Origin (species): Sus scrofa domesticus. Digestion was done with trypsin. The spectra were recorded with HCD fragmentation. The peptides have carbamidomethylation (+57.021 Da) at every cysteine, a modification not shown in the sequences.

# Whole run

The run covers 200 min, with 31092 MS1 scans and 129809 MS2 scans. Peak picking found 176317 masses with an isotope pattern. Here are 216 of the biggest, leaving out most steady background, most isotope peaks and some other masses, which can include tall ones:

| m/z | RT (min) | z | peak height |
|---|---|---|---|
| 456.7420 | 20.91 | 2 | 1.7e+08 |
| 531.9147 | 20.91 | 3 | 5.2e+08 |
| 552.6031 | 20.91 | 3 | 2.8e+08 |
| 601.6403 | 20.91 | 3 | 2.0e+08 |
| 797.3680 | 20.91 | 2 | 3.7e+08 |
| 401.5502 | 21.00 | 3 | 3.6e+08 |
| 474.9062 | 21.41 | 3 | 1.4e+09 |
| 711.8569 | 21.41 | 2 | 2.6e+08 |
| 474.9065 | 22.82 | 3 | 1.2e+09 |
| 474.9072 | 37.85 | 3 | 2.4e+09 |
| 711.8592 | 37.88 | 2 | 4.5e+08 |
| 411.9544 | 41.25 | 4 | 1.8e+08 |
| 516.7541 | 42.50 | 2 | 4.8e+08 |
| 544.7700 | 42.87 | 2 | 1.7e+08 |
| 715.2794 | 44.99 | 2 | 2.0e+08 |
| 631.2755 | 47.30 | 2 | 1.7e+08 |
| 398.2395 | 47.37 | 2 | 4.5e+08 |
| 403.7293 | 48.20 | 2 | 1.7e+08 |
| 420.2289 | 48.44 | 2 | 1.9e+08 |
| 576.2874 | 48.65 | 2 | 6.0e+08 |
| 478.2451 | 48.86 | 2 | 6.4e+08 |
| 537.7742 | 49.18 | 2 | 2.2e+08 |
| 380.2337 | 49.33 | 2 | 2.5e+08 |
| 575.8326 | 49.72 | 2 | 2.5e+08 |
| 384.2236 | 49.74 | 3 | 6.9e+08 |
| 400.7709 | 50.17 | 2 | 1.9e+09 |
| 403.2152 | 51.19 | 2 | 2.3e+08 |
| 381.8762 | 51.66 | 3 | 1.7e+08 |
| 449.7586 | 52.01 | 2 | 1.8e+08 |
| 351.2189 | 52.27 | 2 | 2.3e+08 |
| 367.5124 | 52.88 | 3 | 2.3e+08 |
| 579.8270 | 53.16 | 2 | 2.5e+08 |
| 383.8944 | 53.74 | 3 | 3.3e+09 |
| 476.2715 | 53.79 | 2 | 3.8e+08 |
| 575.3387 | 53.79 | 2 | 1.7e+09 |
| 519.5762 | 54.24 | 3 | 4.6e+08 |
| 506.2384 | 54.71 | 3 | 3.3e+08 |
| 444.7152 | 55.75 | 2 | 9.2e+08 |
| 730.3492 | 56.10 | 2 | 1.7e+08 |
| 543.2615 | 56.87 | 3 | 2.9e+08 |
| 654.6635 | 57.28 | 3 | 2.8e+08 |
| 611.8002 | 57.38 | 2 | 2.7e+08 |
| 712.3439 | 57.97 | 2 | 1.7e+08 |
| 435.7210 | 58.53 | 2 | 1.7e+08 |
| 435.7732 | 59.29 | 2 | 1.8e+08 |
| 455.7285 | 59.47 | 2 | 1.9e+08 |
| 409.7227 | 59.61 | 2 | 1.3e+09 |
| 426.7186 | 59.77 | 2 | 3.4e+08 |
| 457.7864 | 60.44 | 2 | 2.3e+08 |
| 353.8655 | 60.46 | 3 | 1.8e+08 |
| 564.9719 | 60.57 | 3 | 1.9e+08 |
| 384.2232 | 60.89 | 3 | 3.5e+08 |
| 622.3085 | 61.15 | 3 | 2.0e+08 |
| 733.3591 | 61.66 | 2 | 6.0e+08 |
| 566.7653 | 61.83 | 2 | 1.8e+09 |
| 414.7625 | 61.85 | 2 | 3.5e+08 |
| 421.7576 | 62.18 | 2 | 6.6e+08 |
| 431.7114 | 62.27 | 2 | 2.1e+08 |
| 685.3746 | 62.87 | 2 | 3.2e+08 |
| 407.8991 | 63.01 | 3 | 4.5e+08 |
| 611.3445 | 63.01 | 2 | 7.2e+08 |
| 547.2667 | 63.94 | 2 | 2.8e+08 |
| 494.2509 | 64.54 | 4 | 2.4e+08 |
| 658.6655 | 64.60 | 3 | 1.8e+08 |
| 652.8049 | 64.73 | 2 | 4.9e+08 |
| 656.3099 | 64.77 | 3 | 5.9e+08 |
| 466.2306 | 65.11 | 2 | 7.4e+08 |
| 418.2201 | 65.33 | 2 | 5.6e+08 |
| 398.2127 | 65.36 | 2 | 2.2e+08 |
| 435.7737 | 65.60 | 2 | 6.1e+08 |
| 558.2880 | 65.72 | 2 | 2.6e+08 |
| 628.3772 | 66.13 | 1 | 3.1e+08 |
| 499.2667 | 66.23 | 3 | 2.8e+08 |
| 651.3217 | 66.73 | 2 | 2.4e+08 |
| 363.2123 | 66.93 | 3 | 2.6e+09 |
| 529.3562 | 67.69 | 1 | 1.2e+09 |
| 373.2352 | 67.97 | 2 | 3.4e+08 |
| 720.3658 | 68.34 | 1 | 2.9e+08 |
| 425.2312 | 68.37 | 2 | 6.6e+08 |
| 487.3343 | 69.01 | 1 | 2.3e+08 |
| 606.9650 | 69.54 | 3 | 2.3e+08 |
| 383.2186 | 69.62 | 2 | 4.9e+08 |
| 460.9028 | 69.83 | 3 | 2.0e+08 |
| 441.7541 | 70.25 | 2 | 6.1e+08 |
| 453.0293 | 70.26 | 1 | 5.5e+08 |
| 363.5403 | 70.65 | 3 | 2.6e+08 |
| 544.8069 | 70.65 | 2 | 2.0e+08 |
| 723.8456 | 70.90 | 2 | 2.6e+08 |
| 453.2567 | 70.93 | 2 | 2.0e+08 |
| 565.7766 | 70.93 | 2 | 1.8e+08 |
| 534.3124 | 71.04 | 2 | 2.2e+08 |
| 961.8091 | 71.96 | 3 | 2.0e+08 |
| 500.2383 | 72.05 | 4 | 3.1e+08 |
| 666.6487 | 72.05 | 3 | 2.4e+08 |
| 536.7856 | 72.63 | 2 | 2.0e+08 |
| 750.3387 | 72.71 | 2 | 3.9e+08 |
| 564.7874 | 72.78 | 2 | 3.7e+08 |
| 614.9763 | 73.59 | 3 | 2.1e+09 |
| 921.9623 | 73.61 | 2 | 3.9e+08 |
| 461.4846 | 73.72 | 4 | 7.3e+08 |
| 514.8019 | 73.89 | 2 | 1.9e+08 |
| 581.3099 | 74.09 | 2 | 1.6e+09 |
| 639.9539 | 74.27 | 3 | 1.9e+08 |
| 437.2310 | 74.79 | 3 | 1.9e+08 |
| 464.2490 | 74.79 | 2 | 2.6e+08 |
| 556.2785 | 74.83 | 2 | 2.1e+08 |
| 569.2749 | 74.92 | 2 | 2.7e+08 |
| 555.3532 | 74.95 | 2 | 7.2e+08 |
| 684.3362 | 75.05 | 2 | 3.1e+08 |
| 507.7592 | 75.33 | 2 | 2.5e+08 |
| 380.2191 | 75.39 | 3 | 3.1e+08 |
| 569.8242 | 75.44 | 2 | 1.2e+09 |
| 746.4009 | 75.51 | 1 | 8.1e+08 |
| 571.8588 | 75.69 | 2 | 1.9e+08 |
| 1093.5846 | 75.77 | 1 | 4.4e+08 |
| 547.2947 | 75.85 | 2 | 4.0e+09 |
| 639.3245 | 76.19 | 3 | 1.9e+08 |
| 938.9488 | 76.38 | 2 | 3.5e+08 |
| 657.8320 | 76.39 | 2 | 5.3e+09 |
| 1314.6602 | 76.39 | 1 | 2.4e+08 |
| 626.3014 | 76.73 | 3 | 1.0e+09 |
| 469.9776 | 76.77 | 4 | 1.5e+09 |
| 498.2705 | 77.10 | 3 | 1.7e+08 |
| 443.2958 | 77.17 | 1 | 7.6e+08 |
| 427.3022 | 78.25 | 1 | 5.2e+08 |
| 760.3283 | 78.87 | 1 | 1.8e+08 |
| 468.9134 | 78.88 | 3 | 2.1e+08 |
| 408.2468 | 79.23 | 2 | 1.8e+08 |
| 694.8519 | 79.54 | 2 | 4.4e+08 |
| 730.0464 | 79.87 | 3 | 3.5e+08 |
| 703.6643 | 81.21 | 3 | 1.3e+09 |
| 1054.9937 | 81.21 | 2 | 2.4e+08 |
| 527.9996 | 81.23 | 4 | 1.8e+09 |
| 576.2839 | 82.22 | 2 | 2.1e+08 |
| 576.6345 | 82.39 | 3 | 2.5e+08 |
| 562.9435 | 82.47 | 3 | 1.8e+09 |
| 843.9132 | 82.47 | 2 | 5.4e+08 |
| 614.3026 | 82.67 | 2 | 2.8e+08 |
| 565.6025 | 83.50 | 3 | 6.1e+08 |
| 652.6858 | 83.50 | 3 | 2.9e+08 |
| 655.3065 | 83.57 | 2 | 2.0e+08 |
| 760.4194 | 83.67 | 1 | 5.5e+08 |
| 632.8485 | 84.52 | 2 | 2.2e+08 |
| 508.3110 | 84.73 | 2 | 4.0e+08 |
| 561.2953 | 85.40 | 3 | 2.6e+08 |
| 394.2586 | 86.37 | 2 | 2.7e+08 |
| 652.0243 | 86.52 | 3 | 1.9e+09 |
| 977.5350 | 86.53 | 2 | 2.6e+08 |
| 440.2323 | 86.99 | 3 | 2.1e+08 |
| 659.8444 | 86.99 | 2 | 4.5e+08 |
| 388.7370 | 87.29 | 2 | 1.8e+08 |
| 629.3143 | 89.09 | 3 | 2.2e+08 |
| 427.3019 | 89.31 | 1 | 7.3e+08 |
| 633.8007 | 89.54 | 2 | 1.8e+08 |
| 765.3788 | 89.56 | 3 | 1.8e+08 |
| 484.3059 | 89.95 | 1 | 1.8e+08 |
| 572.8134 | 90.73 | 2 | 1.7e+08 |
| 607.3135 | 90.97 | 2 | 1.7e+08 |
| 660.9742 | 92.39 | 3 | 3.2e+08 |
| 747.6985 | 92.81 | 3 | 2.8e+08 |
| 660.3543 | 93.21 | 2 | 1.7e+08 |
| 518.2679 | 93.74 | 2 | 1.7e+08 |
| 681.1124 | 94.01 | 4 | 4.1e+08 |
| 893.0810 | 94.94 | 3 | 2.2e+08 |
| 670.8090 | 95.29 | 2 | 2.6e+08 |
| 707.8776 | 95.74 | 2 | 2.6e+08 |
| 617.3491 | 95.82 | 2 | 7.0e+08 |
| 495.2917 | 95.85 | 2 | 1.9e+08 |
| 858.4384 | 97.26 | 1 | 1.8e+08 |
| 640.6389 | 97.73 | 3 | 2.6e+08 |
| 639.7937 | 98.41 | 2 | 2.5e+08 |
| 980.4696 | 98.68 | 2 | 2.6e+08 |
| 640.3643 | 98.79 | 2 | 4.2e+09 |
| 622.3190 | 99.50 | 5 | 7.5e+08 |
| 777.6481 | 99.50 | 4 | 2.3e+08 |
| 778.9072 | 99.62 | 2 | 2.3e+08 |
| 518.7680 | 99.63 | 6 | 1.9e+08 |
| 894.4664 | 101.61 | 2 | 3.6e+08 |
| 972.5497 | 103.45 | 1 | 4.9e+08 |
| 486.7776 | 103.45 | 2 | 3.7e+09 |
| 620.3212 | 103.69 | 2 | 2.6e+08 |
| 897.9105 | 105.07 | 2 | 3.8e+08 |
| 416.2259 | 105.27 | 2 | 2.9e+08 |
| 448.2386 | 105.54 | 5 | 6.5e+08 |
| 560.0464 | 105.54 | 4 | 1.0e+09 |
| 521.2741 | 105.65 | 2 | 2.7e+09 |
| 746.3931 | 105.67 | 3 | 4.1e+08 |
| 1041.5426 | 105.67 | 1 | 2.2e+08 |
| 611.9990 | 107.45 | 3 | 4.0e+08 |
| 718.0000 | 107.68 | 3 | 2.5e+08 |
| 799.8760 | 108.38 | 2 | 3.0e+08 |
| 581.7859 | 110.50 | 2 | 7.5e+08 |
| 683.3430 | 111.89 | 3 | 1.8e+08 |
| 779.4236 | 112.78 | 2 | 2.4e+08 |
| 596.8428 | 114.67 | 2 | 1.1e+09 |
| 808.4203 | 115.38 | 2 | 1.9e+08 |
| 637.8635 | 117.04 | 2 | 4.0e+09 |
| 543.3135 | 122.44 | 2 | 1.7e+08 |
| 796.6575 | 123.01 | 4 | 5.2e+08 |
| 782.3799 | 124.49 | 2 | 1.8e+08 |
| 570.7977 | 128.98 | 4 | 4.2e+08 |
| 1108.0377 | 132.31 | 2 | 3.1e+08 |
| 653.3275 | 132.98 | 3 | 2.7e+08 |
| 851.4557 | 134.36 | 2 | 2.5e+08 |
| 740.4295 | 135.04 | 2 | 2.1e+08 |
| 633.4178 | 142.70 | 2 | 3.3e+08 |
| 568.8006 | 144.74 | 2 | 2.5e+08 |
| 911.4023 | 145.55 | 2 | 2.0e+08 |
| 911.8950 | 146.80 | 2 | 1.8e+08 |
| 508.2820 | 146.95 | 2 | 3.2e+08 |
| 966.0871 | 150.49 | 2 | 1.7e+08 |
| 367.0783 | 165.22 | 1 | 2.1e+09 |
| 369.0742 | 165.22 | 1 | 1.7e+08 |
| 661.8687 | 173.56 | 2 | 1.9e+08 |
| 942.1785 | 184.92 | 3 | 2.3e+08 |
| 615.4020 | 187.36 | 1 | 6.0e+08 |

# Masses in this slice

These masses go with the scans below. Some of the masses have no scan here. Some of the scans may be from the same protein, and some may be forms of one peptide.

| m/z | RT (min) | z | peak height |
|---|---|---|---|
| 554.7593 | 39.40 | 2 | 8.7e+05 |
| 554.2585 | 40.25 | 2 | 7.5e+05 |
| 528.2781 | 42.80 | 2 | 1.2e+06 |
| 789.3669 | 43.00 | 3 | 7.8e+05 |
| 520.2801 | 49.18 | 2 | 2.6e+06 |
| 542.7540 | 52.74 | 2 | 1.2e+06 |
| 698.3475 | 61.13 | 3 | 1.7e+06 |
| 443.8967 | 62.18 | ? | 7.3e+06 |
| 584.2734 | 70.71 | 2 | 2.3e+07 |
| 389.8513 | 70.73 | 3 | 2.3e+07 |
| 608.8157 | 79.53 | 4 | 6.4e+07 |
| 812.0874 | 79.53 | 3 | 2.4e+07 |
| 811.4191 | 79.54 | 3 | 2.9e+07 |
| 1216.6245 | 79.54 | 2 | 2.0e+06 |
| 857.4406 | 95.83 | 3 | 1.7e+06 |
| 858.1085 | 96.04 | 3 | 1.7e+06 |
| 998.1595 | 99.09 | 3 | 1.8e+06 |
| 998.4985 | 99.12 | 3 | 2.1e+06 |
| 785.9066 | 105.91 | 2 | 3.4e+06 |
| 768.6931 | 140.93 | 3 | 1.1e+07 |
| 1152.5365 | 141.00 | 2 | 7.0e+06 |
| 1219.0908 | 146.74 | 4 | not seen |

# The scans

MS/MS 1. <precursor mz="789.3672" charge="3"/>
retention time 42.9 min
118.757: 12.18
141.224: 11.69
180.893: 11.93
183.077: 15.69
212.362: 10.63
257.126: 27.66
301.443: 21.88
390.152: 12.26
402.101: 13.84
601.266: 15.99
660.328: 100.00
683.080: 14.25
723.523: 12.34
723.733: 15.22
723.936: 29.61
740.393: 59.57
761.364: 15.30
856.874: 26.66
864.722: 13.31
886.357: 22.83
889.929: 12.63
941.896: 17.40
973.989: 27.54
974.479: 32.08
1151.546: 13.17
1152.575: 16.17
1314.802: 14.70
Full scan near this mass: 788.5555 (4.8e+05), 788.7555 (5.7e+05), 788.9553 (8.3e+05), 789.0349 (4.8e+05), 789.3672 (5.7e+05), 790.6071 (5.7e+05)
Match: EAGCPAGAEGGAGKGPEGAPPAQEAK picked at isotope +2
Probability: 0.60
Fragment matches:
y7 740.393
y12 1151.546
y20(2+) 889.929
y22(2+) 973.989
y14-NH3(2+) 660.328
b2-H2O 183.077

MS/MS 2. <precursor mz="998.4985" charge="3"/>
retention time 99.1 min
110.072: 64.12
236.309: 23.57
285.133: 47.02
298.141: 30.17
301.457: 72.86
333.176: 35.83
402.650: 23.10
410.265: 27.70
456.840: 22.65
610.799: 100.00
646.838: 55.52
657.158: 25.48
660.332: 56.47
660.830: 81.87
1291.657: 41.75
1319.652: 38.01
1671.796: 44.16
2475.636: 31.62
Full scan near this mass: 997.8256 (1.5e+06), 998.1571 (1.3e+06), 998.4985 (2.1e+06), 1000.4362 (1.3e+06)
Match: HFSQRPGAPGANVPEAATEQALEEAVDAK picked at isotope +3
Probability: 0.60
Fragment matches:
y3 333.176
y16 1671.796
b2 285.133
b12(2+) 610.799
b13 1319.652
b13(2+) 660.332
a13 1291.657
internal PEA 298.141
imm H 110.072
b13(2+)+i 660.830

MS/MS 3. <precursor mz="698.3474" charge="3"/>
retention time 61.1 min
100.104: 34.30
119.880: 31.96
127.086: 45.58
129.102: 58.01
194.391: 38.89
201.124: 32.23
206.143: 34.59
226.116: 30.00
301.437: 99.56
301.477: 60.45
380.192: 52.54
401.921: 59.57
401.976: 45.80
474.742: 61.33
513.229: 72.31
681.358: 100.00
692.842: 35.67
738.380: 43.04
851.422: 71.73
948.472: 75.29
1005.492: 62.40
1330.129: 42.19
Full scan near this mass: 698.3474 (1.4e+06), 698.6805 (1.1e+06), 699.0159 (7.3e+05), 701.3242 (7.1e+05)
Match: SPEAQPVPGPQGPP(ox)GPP(ox)GPP(ox)GK
Probability: 0.30
Fragment matches:
y7 681.358
y8 738.380
y9 851.422
y10 948.472
y10(2+) 474.742
y11 1005.492
y15(2+) 692.842
b5 513.229
y1-H2O 129.102
internal QP 226.116
internal PGPQ 380.192

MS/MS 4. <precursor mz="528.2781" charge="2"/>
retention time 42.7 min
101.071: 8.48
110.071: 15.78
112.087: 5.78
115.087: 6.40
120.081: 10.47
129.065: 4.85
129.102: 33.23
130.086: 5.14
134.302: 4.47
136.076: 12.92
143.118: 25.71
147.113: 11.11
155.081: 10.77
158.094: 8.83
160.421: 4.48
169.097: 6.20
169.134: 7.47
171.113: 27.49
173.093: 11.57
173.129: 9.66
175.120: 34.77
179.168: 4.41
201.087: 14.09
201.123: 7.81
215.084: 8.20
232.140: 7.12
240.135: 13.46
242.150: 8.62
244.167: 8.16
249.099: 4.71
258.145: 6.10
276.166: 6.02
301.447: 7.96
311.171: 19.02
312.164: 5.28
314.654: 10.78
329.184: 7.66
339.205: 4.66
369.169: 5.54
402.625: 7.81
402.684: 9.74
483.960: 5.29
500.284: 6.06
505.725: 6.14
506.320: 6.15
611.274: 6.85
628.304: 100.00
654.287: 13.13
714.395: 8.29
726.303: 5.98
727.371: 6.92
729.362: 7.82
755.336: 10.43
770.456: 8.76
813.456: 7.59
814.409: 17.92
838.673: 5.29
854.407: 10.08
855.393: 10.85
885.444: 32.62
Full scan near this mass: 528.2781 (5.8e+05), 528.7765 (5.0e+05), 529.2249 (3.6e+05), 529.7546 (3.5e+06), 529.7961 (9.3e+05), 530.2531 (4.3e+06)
Match: AVASVP(ox)GPEGR
Probability: 0.65
Fragment matches:
y1 175.120
y2 232.140
y6 628.304
y6(2+) 314.654
y7 727.371
y8 814.409
y9 885.444
b2 171.113
b3 242.150
b4 329.184
y1-NH3 158.094
y6-NH3 611.274
b4-H2O 311.171
a2 143.118
internal GP 155.081
internal VAS-H2O 240.135
internal VAS 258.145
imm R-NH3 112.087

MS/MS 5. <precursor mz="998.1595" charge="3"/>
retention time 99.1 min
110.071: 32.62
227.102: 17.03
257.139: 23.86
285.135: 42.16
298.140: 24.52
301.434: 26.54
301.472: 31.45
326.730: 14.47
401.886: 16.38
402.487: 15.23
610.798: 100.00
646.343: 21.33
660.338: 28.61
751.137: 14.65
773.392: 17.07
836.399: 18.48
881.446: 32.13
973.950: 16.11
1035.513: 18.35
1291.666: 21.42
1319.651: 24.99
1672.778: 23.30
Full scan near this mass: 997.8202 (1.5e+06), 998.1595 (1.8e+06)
Match: HFSQRPGAPGANVPEAATEQALEEAVDAK picked at isotope +2
Probability: 0.60
Fragment matches:
y16(2+) 836.399
b2 285.135
b8 881.446
b10 1035.513
b12(2+) 610.798
b13 1319.651
b13(2+) 660.338
b15(2+) 773.392
a2 257.139
a13 1291.666
internal PE 227.102
internal PEA 298.140
imm H 110.071

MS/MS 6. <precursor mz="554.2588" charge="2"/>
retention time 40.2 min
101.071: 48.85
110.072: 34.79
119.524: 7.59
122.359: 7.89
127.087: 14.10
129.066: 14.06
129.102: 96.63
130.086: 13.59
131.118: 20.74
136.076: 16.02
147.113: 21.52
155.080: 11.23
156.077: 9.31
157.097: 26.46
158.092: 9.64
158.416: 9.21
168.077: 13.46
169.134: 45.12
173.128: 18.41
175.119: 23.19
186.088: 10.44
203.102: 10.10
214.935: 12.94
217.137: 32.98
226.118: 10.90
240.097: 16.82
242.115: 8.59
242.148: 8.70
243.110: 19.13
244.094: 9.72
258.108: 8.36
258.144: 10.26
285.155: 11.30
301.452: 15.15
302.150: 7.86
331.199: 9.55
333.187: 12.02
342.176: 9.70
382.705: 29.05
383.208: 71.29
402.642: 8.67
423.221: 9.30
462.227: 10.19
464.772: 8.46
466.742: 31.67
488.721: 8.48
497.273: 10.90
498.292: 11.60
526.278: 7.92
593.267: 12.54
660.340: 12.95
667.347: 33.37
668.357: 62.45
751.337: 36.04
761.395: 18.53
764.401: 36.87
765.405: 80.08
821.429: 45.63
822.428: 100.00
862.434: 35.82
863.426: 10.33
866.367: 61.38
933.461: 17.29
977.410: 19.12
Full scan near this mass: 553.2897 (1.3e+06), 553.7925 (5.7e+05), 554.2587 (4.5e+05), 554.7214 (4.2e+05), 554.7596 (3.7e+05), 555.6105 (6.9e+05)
Match: LQDSAMEASR
Probability: 0.90
Fragment matches:
y1 175.119
y3 333.187
y4 462.227
y5 593.267
y7 751.337
y8 866.367
b2 242.148
y1-NH3 158.092
imm Q 101.071

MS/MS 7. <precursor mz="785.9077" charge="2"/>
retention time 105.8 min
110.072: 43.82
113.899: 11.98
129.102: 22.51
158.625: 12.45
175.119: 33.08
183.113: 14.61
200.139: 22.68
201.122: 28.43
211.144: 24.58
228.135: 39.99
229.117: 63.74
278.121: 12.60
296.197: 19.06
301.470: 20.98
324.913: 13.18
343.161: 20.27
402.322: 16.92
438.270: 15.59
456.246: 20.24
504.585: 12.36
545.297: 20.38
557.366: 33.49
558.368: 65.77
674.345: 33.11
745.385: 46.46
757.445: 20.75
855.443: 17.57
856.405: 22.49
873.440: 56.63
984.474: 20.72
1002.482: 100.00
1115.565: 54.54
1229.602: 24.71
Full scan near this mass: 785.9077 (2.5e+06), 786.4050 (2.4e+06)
Match: IDLNLEQAEQLER
Probability: 0.99
Fragment matches:
y1 175.119
y4 545.297
y5 674.345
y6 745.385
y7 873.440
y8 1002.482
y9 1115.565
y10 1229.602
b2 229.117
b4 456.246
y7-NH3 856.405
y8-H2O 984.474
a2 201.122
internal LN-CO 200.139
internal LN 228.135
internal DLN 343.161

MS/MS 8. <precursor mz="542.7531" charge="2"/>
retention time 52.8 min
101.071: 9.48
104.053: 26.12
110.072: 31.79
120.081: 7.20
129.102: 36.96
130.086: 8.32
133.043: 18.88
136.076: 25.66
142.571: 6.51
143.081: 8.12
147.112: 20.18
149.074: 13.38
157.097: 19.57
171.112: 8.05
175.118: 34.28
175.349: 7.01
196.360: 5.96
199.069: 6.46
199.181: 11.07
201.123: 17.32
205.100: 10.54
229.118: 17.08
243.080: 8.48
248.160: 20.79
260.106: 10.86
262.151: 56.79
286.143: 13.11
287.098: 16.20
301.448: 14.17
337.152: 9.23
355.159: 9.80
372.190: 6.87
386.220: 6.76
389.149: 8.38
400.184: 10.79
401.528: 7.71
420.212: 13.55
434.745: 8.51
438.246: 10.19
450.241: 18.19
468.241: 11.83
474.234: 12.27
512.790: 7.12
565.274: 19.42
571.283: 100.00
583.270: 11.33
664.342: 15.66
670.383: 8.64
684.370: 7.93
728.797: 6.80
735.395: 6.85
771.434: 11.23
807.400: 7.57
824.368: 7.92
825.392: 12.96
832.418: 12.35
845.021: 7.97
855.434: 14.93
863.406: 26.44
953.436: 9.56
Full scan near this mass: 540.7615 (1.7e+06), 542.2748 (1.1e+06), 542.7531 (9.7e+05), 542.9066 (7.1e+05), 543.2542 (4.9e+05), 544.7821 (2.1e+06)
Match: MQELYGDTK
Probability: 0.99
Fragment matches:
y1 147.112
y2 248.160
y4 420.212
y5 583.270
y7 825.392
b2 260.106
b3 389.149
y1-H2O 129.102
y1-NH3 130.086
b2-NH3 243.080
imm Q 101.071
imm M 104.053
imm Y 136.076

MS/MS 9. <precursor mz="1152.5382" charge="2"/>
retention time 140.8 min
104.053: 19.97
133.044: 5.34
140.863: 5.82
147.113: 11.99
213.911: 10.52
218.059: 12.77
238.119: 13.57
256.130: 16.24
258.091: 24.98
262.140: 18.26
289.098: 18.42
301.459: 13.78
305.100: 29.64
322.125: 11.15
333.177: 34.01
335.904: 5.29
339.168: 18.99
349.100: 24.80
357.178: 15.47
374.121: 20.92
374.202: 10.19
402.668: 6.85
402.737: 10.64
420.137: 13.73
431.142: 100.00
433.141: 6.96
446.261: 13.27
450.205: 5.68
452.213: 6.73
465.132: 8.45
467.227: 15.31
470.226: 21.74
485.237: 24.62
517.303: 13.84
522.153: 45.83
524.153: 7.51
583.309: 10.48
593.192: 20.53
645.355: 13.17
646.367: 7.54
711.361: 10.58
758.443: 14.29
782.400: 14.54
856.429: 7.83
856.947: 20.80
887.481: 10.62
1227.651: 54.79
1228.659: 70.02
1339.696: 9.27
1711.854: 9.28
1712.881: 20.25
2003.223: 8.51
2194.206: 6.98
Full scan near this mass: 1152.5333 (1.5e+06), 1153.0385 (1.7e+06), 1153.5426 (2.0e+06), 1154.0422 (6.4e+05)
Match: (ac)-MMCGAPSATQPATAEIQAIADK
Probability: 0.99
Fragment matches:
y1 147.113
y2 262.140
y3 333.177
y4 446.261
y5 517.303
y6 645.355
y7 758.443
y8 887.481
y12 1227.651
b2 305.100
b3 465.132
b4 522.153
b5 593.192
internal APS-H2O 238.119
internal APS 256.130
internal CGA 289.098
internal MCG 349.100
internal PSAT 357.178
internal MCGA 420.137
internal PATAE 470.226
internal PSATQ 485.237
internal PATAEI 583.309
imm M 104.053
imm C(cam) 133.044
y12+i 1228.659

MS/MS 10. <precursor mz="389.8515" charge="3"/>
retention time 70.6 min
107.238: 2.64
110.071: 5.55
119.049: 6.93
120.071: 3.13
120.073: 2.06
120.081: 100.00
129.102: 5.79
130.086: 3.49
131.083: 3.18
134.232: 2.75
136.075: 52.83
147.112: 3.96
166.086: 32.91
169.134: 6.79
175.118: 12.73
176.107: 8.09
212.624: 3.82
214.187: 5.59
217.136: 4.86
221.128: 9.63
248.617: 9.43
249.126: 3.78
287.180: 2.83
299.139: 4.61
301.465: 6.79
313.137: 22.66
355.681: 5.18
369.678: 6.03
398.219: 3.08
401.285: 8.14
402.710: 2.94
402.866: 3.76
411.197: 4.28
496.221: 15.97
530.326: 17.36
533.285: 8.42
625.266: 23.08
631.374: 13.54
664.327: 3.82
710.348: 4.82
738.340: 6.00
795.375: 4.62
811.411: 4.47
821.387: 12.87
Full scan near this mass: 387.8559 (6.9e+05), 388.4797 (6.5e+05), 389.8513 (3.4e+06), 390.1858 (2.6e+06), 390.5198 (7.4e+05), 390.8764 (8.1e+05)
Match: SRHDELTYF
Probability: 0.95
Fragment matches:
y1 166.086
b4 496.221
b4(2+) 248.617
b5 625.266
b5(2+) 313.137
b6(2+) 369.678
b7-H2O 821.387
b7-H2O(2+) 411.197
imm H 110.071
imm F 120.081
imm Y 136.075

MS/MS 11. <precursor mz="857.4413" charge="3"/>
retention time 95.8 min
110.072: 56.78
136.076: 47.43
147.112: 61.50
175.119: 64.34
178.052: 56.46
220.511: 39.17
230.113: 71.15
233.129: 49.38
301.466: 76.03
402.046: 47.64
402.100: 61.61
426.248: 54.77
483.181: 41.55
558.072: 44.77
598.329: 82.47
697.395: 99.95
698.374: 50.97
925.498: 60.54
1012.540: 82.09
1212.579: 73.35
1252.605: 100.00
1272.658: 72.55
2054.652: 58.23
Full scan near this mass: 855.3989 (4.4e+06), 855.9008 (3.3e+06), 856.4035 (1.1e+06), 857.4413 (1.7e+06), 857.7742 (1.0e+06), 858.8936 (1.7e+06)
Match: KQQAIELTQEEPYSDIVATPGPR
Probability: 0.90
Fragment matches:
y1 175.119
y4 426.248
y6 598.329
y7 697.395
y9 925.498
y10 1012.540
y12 1272.658
b6 698.374
internal TQ 230.113
imm Y 136.076

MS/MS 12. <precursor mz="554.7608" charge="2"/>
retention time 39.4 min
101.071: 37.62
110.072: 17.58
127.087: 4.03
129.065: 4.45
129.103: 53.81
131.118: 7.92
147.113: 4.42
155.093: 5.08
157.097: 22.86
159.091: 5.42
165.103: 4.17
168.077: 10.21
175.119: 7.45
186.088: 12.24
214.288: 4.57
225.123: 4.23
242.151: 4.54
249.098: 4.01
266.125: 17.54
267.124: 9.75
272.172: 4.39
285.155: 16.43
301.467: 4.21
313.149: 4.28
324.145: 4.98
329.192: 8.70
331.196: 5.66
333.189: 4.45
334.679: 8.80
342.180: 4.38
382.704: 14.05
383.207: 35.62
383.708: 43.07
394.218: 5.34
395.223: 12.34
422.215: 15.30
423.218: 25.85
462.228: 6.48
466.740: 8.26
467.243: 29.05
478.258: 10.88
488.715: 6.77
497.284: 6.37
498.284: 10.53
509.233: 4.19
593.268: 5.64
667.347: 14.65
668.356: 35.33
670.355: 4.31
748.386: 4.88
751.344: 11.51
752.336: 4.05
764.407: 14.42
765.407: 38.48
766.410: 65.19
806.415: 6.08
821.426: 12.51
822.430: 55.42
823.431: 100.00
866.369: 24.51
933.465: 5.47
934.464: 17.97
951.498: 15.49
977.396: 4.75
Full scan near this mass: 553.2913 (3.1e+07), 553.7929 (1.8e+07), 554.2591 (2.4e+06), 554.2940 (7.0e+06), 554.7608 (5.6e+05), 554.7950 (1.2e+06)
Match: LQDSAMEASR picked at isotope +1
Probability: 0.85
Fragment matches:
y1 175.119
y3 333.189
y4 462.228
y5 593.268
y7 751.344
y8 866.369
b2 242.151
y6-NH3(2+) 324.145
y9-NH3 977.396
y9-H2O(2+) 488.715
b2-NH3 225.123
imm Q 101.071

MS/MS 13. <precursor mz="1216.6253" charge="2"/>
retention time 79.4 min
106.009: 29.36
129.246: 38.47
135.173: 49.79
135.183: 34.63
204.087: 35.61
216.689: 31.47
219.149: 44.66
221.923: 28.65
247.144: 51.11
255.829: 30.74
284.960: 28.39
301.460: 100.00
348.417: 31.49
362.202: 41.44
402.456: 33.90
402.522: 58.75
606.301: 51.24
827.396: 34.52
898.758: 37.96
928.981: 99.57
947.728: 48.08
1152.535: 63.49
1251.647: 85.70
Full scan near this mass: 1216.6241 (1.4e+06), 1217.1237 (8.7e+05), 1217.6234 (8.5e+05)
Match: VFESLPHENKPLTLSSYQTNK
Probability: 0.90
Fragment matches:
y3 362.202
y7 827.396
y11 1251.647
y16(2+) 928.981
b2 247.144
a2 219.149
internal PHENK 606.301

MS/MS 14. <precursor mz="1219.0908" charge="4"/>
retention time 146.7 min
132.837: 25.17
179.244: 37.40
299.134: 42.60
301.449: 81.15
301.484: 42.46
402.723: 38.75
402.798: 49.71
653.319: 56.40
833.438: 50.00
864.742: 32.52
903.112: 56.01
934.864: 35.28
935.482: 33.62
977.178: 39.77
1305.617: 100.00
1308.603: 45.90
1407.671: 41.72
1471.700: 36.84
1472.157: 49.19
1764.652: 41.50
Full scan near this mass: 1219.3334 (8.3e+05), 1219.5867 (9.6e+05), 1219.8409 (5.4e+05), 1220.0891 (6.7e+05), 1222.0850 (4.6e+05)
Match: unassigned

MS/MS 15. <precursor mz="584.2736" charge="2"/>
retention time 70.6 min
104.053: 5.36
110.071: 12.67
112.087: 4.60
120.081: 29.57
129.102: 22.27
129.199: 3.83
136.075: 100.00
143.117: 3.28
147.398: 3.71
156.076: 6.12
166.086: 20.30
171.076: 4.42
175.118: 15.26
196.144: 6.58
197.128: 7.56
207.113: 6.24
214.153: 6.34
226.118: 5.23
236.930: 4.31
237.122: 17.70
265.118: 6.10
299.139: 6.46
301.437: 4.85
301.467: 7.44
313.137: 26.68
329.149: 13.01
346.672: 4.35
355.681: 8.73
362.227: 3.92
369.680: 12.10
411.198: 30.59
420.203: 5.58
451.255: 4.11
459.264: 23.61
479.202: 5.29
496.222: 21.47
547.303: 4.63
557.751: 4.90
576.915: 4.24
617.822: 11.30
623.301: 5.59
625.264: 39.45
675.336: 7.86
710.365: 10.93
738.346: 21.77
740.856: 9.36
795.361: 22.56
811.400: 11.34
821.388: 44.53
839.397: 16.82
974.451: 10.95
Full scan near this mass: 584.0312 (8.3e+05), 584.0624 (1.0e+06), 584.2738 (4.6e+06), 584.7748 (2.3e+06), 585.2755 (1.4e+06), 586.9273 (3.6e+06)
The same neutral mass as scan 10, in a different charge state and at about the same time. Recurring here: scan 10's b4, b5, b5(2+), b6(2+) and y1.
Match: SRHDELTYF
Probability: 0.99
Fragment matches:
y1 166.086
y2 329.149
b4 496.222
b5 625.264
b5(2+) 313.137
b6 738.346
b6(2+) 369.680
b7 839.397
b7(2+) 420.203
b4-NH3 479.202
b7-H2O 821.388
b7-H2O(2+) 411.198
a7 811.400
internal TY-CO 237.122
internal TY 265.118
imm H 110.071
imm R-NH3 112.087
imm F 120.081
imm Y 136.075

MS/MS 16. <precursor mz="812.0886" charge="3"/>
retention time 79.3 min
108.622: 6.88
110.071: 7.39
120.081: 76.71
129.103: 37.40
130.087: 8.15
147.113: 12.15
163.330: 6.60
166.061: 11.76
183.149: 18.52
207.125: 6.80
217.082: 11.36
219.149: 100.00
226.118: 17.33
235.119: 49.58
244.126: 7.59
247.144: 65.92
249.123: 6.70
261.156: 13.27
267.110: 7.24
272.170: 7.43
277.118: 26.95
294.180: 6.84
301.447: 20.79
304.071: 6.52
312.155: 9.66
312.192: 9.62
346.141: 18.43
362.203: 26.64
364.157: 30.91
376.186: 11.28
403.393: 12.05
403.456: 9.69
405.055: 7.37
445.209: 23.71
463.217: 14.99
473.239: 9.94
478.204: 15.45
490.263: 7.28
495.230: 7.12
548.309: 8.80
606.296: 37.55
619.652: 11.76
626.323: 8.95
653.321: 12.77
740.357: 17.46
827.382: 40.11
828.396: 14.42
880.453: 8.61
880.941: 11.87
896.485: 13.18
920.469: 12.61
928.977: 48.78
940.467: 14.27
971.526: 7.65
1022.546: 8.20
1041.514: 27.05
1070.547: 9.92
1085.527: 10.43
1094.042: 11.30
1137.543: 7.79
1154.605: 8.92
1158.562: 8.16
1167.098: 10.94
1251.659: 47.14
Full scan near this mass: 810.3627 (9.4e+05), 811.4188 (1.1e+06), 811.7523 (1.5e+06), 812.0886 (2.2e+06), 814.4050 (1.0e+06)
Match: VFESLPHENKPLTLSSYQTNK picked at isotope +2
Probability: 0.99
Fragment matches:
y1 147.113
y2 261.156
y3 362.203
y4 490.263
y5 653.321
y6 740.357
y7 827.382
y8 940.467
y9 1041.514
y10 1154.605
y11 1251.659
y15(2+) 880.453
y16(2+) 928.977
y20(2+) 1167.098
b2 247.144
b3 376.186
b4 463.217
y1-H2O 129.103
y1-NH3 130.087
y2-NH3 244.126
y4-NH3 473.239
y16-NH3(2+) 920.469
b4-H2O 445.209
a2 219.149
internal PH-CO 207.125
internal ES 217.082
internal PH 235.119
internal FE-CO 249.123
internal HE 267.110
internal FE 277.118
internal PLT-H2O 294.180
internal PLT 312.192
internal PHEN 478.204
internal PHENK 606.296
imm H 110.071
imm F 120.081

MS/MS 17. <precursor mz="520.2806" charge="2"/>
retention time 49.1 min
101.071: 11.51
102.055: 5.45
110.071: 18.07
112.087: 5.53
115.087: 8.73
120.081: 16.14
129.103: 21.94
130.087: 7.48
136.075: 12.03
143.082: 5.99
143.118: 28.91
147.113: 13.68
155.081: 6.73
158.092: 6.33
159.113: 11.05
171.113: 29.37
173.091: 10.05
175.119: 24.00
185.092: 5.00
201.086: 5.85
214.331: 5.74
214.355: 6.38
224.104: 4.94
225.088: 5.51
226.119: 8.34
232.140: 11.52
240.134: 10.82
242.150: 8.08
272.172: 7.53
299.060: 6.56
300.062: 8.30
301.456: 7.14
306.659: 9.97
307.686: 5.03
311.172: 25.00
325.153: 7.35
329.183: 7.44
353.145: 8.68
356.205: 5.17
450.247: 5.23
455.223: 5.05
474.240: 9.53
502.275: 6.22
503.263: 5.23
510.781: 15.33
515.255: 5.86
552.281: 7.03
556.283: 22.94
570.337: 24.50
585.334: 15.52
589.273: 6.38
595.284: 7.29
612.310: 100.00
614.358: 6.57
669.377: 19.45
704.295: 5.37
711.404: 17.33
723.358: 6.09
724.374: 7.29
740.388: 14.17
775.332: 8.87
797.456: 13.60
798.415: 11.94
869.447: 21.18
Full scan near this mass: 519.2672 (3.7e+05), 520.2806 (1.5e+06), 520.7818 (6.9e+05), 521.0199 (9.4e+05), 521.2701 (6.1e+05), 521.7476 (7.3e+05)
Match: AVASVPGPEGR
Probability: 0.99
Fragment matches:
y1 175.119
y2 232.140
y5 515.255
y6 612.310
y6(2+) 306.659
y8 798.415
y9 869.447
b2 171.113
b3 242.150
b4 329.183
y1-NH3 158.092
y6-NH3 595.284
b4-H2O 311.172
a2 143.118
imm E 102.055
imm R-NH3 112.087

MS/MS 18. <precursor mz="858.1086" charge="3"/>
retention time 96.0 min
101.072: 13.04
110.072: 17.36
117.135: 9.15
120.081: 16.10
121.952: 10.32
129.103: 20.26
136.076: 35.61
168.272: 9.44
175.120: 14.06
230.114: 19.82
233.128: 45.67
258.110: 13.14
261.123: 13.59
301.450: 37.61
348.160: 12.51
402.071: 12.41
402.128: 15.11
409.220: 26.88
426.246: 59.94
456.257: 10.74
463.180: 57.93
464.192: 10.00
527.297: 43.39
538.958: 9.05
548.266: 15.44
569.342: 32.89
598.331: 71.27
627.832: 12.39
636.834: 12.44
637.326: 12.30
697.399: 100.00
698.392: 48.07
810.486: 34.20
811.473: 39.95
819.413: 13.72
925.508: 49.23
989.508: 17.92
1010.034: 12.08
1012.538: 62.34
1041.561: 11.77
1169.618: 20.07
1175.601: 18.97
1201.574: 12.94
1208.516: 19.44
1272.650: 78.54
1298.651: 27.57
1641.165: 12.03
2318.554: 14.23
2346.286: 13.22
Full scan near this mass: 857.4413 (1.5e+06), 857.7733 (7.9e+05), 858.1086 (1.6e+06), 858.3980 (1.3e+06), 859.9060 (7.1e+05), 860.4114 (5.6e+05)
Match: KQQAIELTQEEPYSDIVATPGPR picked at isotope +2
Probability: 0.99
Fragment matches:
y1 175.120
y4 426.246
y5 527.297
y6 598.331
y7 697.399
y8 810.486
y9 925.508
y10 1012.538
y11 1175.601
y12 1272.650
y12(2+) 636.834
b4 456.257
b5 569.342
b6 698.392
b7 811.473
b10 1169.618
b11 1298.651
y4-NH3 409.220
y12-H2O(2+) 627.832
b2-H2O(2+) 120.081
internal TQ 230.114
internal PY-CO 233.128
internal QE 258.110
internal PY 261.123
internal PYSD 463.180
imm Q 101.072
imm Y 136.076

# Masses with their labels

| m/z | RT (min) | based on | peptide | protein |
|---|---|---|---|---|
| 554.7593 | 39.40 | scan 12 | LQDSAMEASR picked at isotope +1 | RAD21 |
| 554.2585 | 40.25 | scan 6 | LQDSAMEASR | RAD21 |
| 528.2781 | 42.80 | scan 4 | AVASVP(ox)GPEGR (uncertain) | COL18A1, if the peptide is right |
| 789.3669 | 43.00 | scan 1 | EAGCPAGAEGGAGKGPEGAPPAQEAK picked at isotope +2 (uncertain) | 17S U2 SnRNP complex component HTATSF1 (A0A480PH82), if the peptide is right |
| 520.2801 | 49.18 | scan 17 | AVASVPGPEGR | COL18A1 |
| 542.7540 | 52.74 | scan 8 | MQELYGDTK | 17S U2 SnRNP complex component HTATSF1 (A0A480PH82) |
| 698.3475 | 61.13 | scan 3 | SPEAQPVPGPQGPP(ox)GPP(ox)GPP(ox)GK (only a guess) | COL18A1, if the peptide is right |
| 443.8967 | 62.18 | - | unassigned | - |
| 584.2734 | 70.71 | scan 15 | SRHDELTYF | CSTB |
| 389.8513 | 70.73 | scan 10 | SRHDELTYF | CSTB |
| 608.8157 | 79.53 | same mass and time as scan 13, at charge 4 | VFESLPHENKPLTLSSYQTNK | CSTB |
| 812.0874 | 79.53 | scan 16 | VFESLPHENKPLTLSSYQTNK picked at isotope +2 | CSTB |
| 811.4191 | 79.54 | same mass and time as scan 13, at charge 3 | VFESLPHENKPLTLSSYQTNK | CSTB |
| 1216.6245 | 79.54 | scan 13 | VFESLPHENKPLTLSSYQTNK | CSTB |
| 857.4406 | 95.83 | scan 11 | KQQAIELTQEEPYSDIVATPGPR | RAD21 |
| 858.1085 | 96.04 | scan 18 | KQQAIELTQEEPYSDIVATPGPR picked at isotope +2 | RAD21 |
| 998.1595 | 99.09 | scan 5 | HFSQRPGAPGANVPEAATEQALEEAVDAK picked at isotope +2 (uncertain) | 17S U2 SnRNP complex component HTATSF1 (A0A480PH82), if the peptide is right |
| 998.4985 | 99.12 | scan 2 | HFSQRPGAPGANVPEAATEQALEEAVDAK picked at isotope +3 (uncertain) | 17S U2 SnRNP complex component HTATSF1 (A0A480PH82), if the peptide is right |
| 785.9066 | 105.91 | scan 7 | IDLNLEQAEQLER | Family with sequence similarity 98 member B (A0A4X1UNC7) |
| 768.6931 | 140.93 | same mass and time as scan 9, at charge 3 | (ac)-MMCGAPSATQPATAEIQAIADK | CSTB |
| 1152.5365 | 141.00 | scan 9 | (ac)-MMCGAPSATQPATAEIQAIADK | CSTB |
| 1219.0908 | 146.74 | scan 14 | unassigned | - |

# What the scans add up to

- Scans 6, 11, 12 and 18: 2 peptides of Double-strand-break repair protein rad21-like protein (RAD21, A0A0B8S022). These scans cover residues 451-460 and 605-627 of its 631 residues.
- Scans 9, 10, 13, 15 and 16: 3 peptides of Cystatin-B (CSTB, Q29290). These scans cover residues 1-22 and 69-98 of its 98 residues.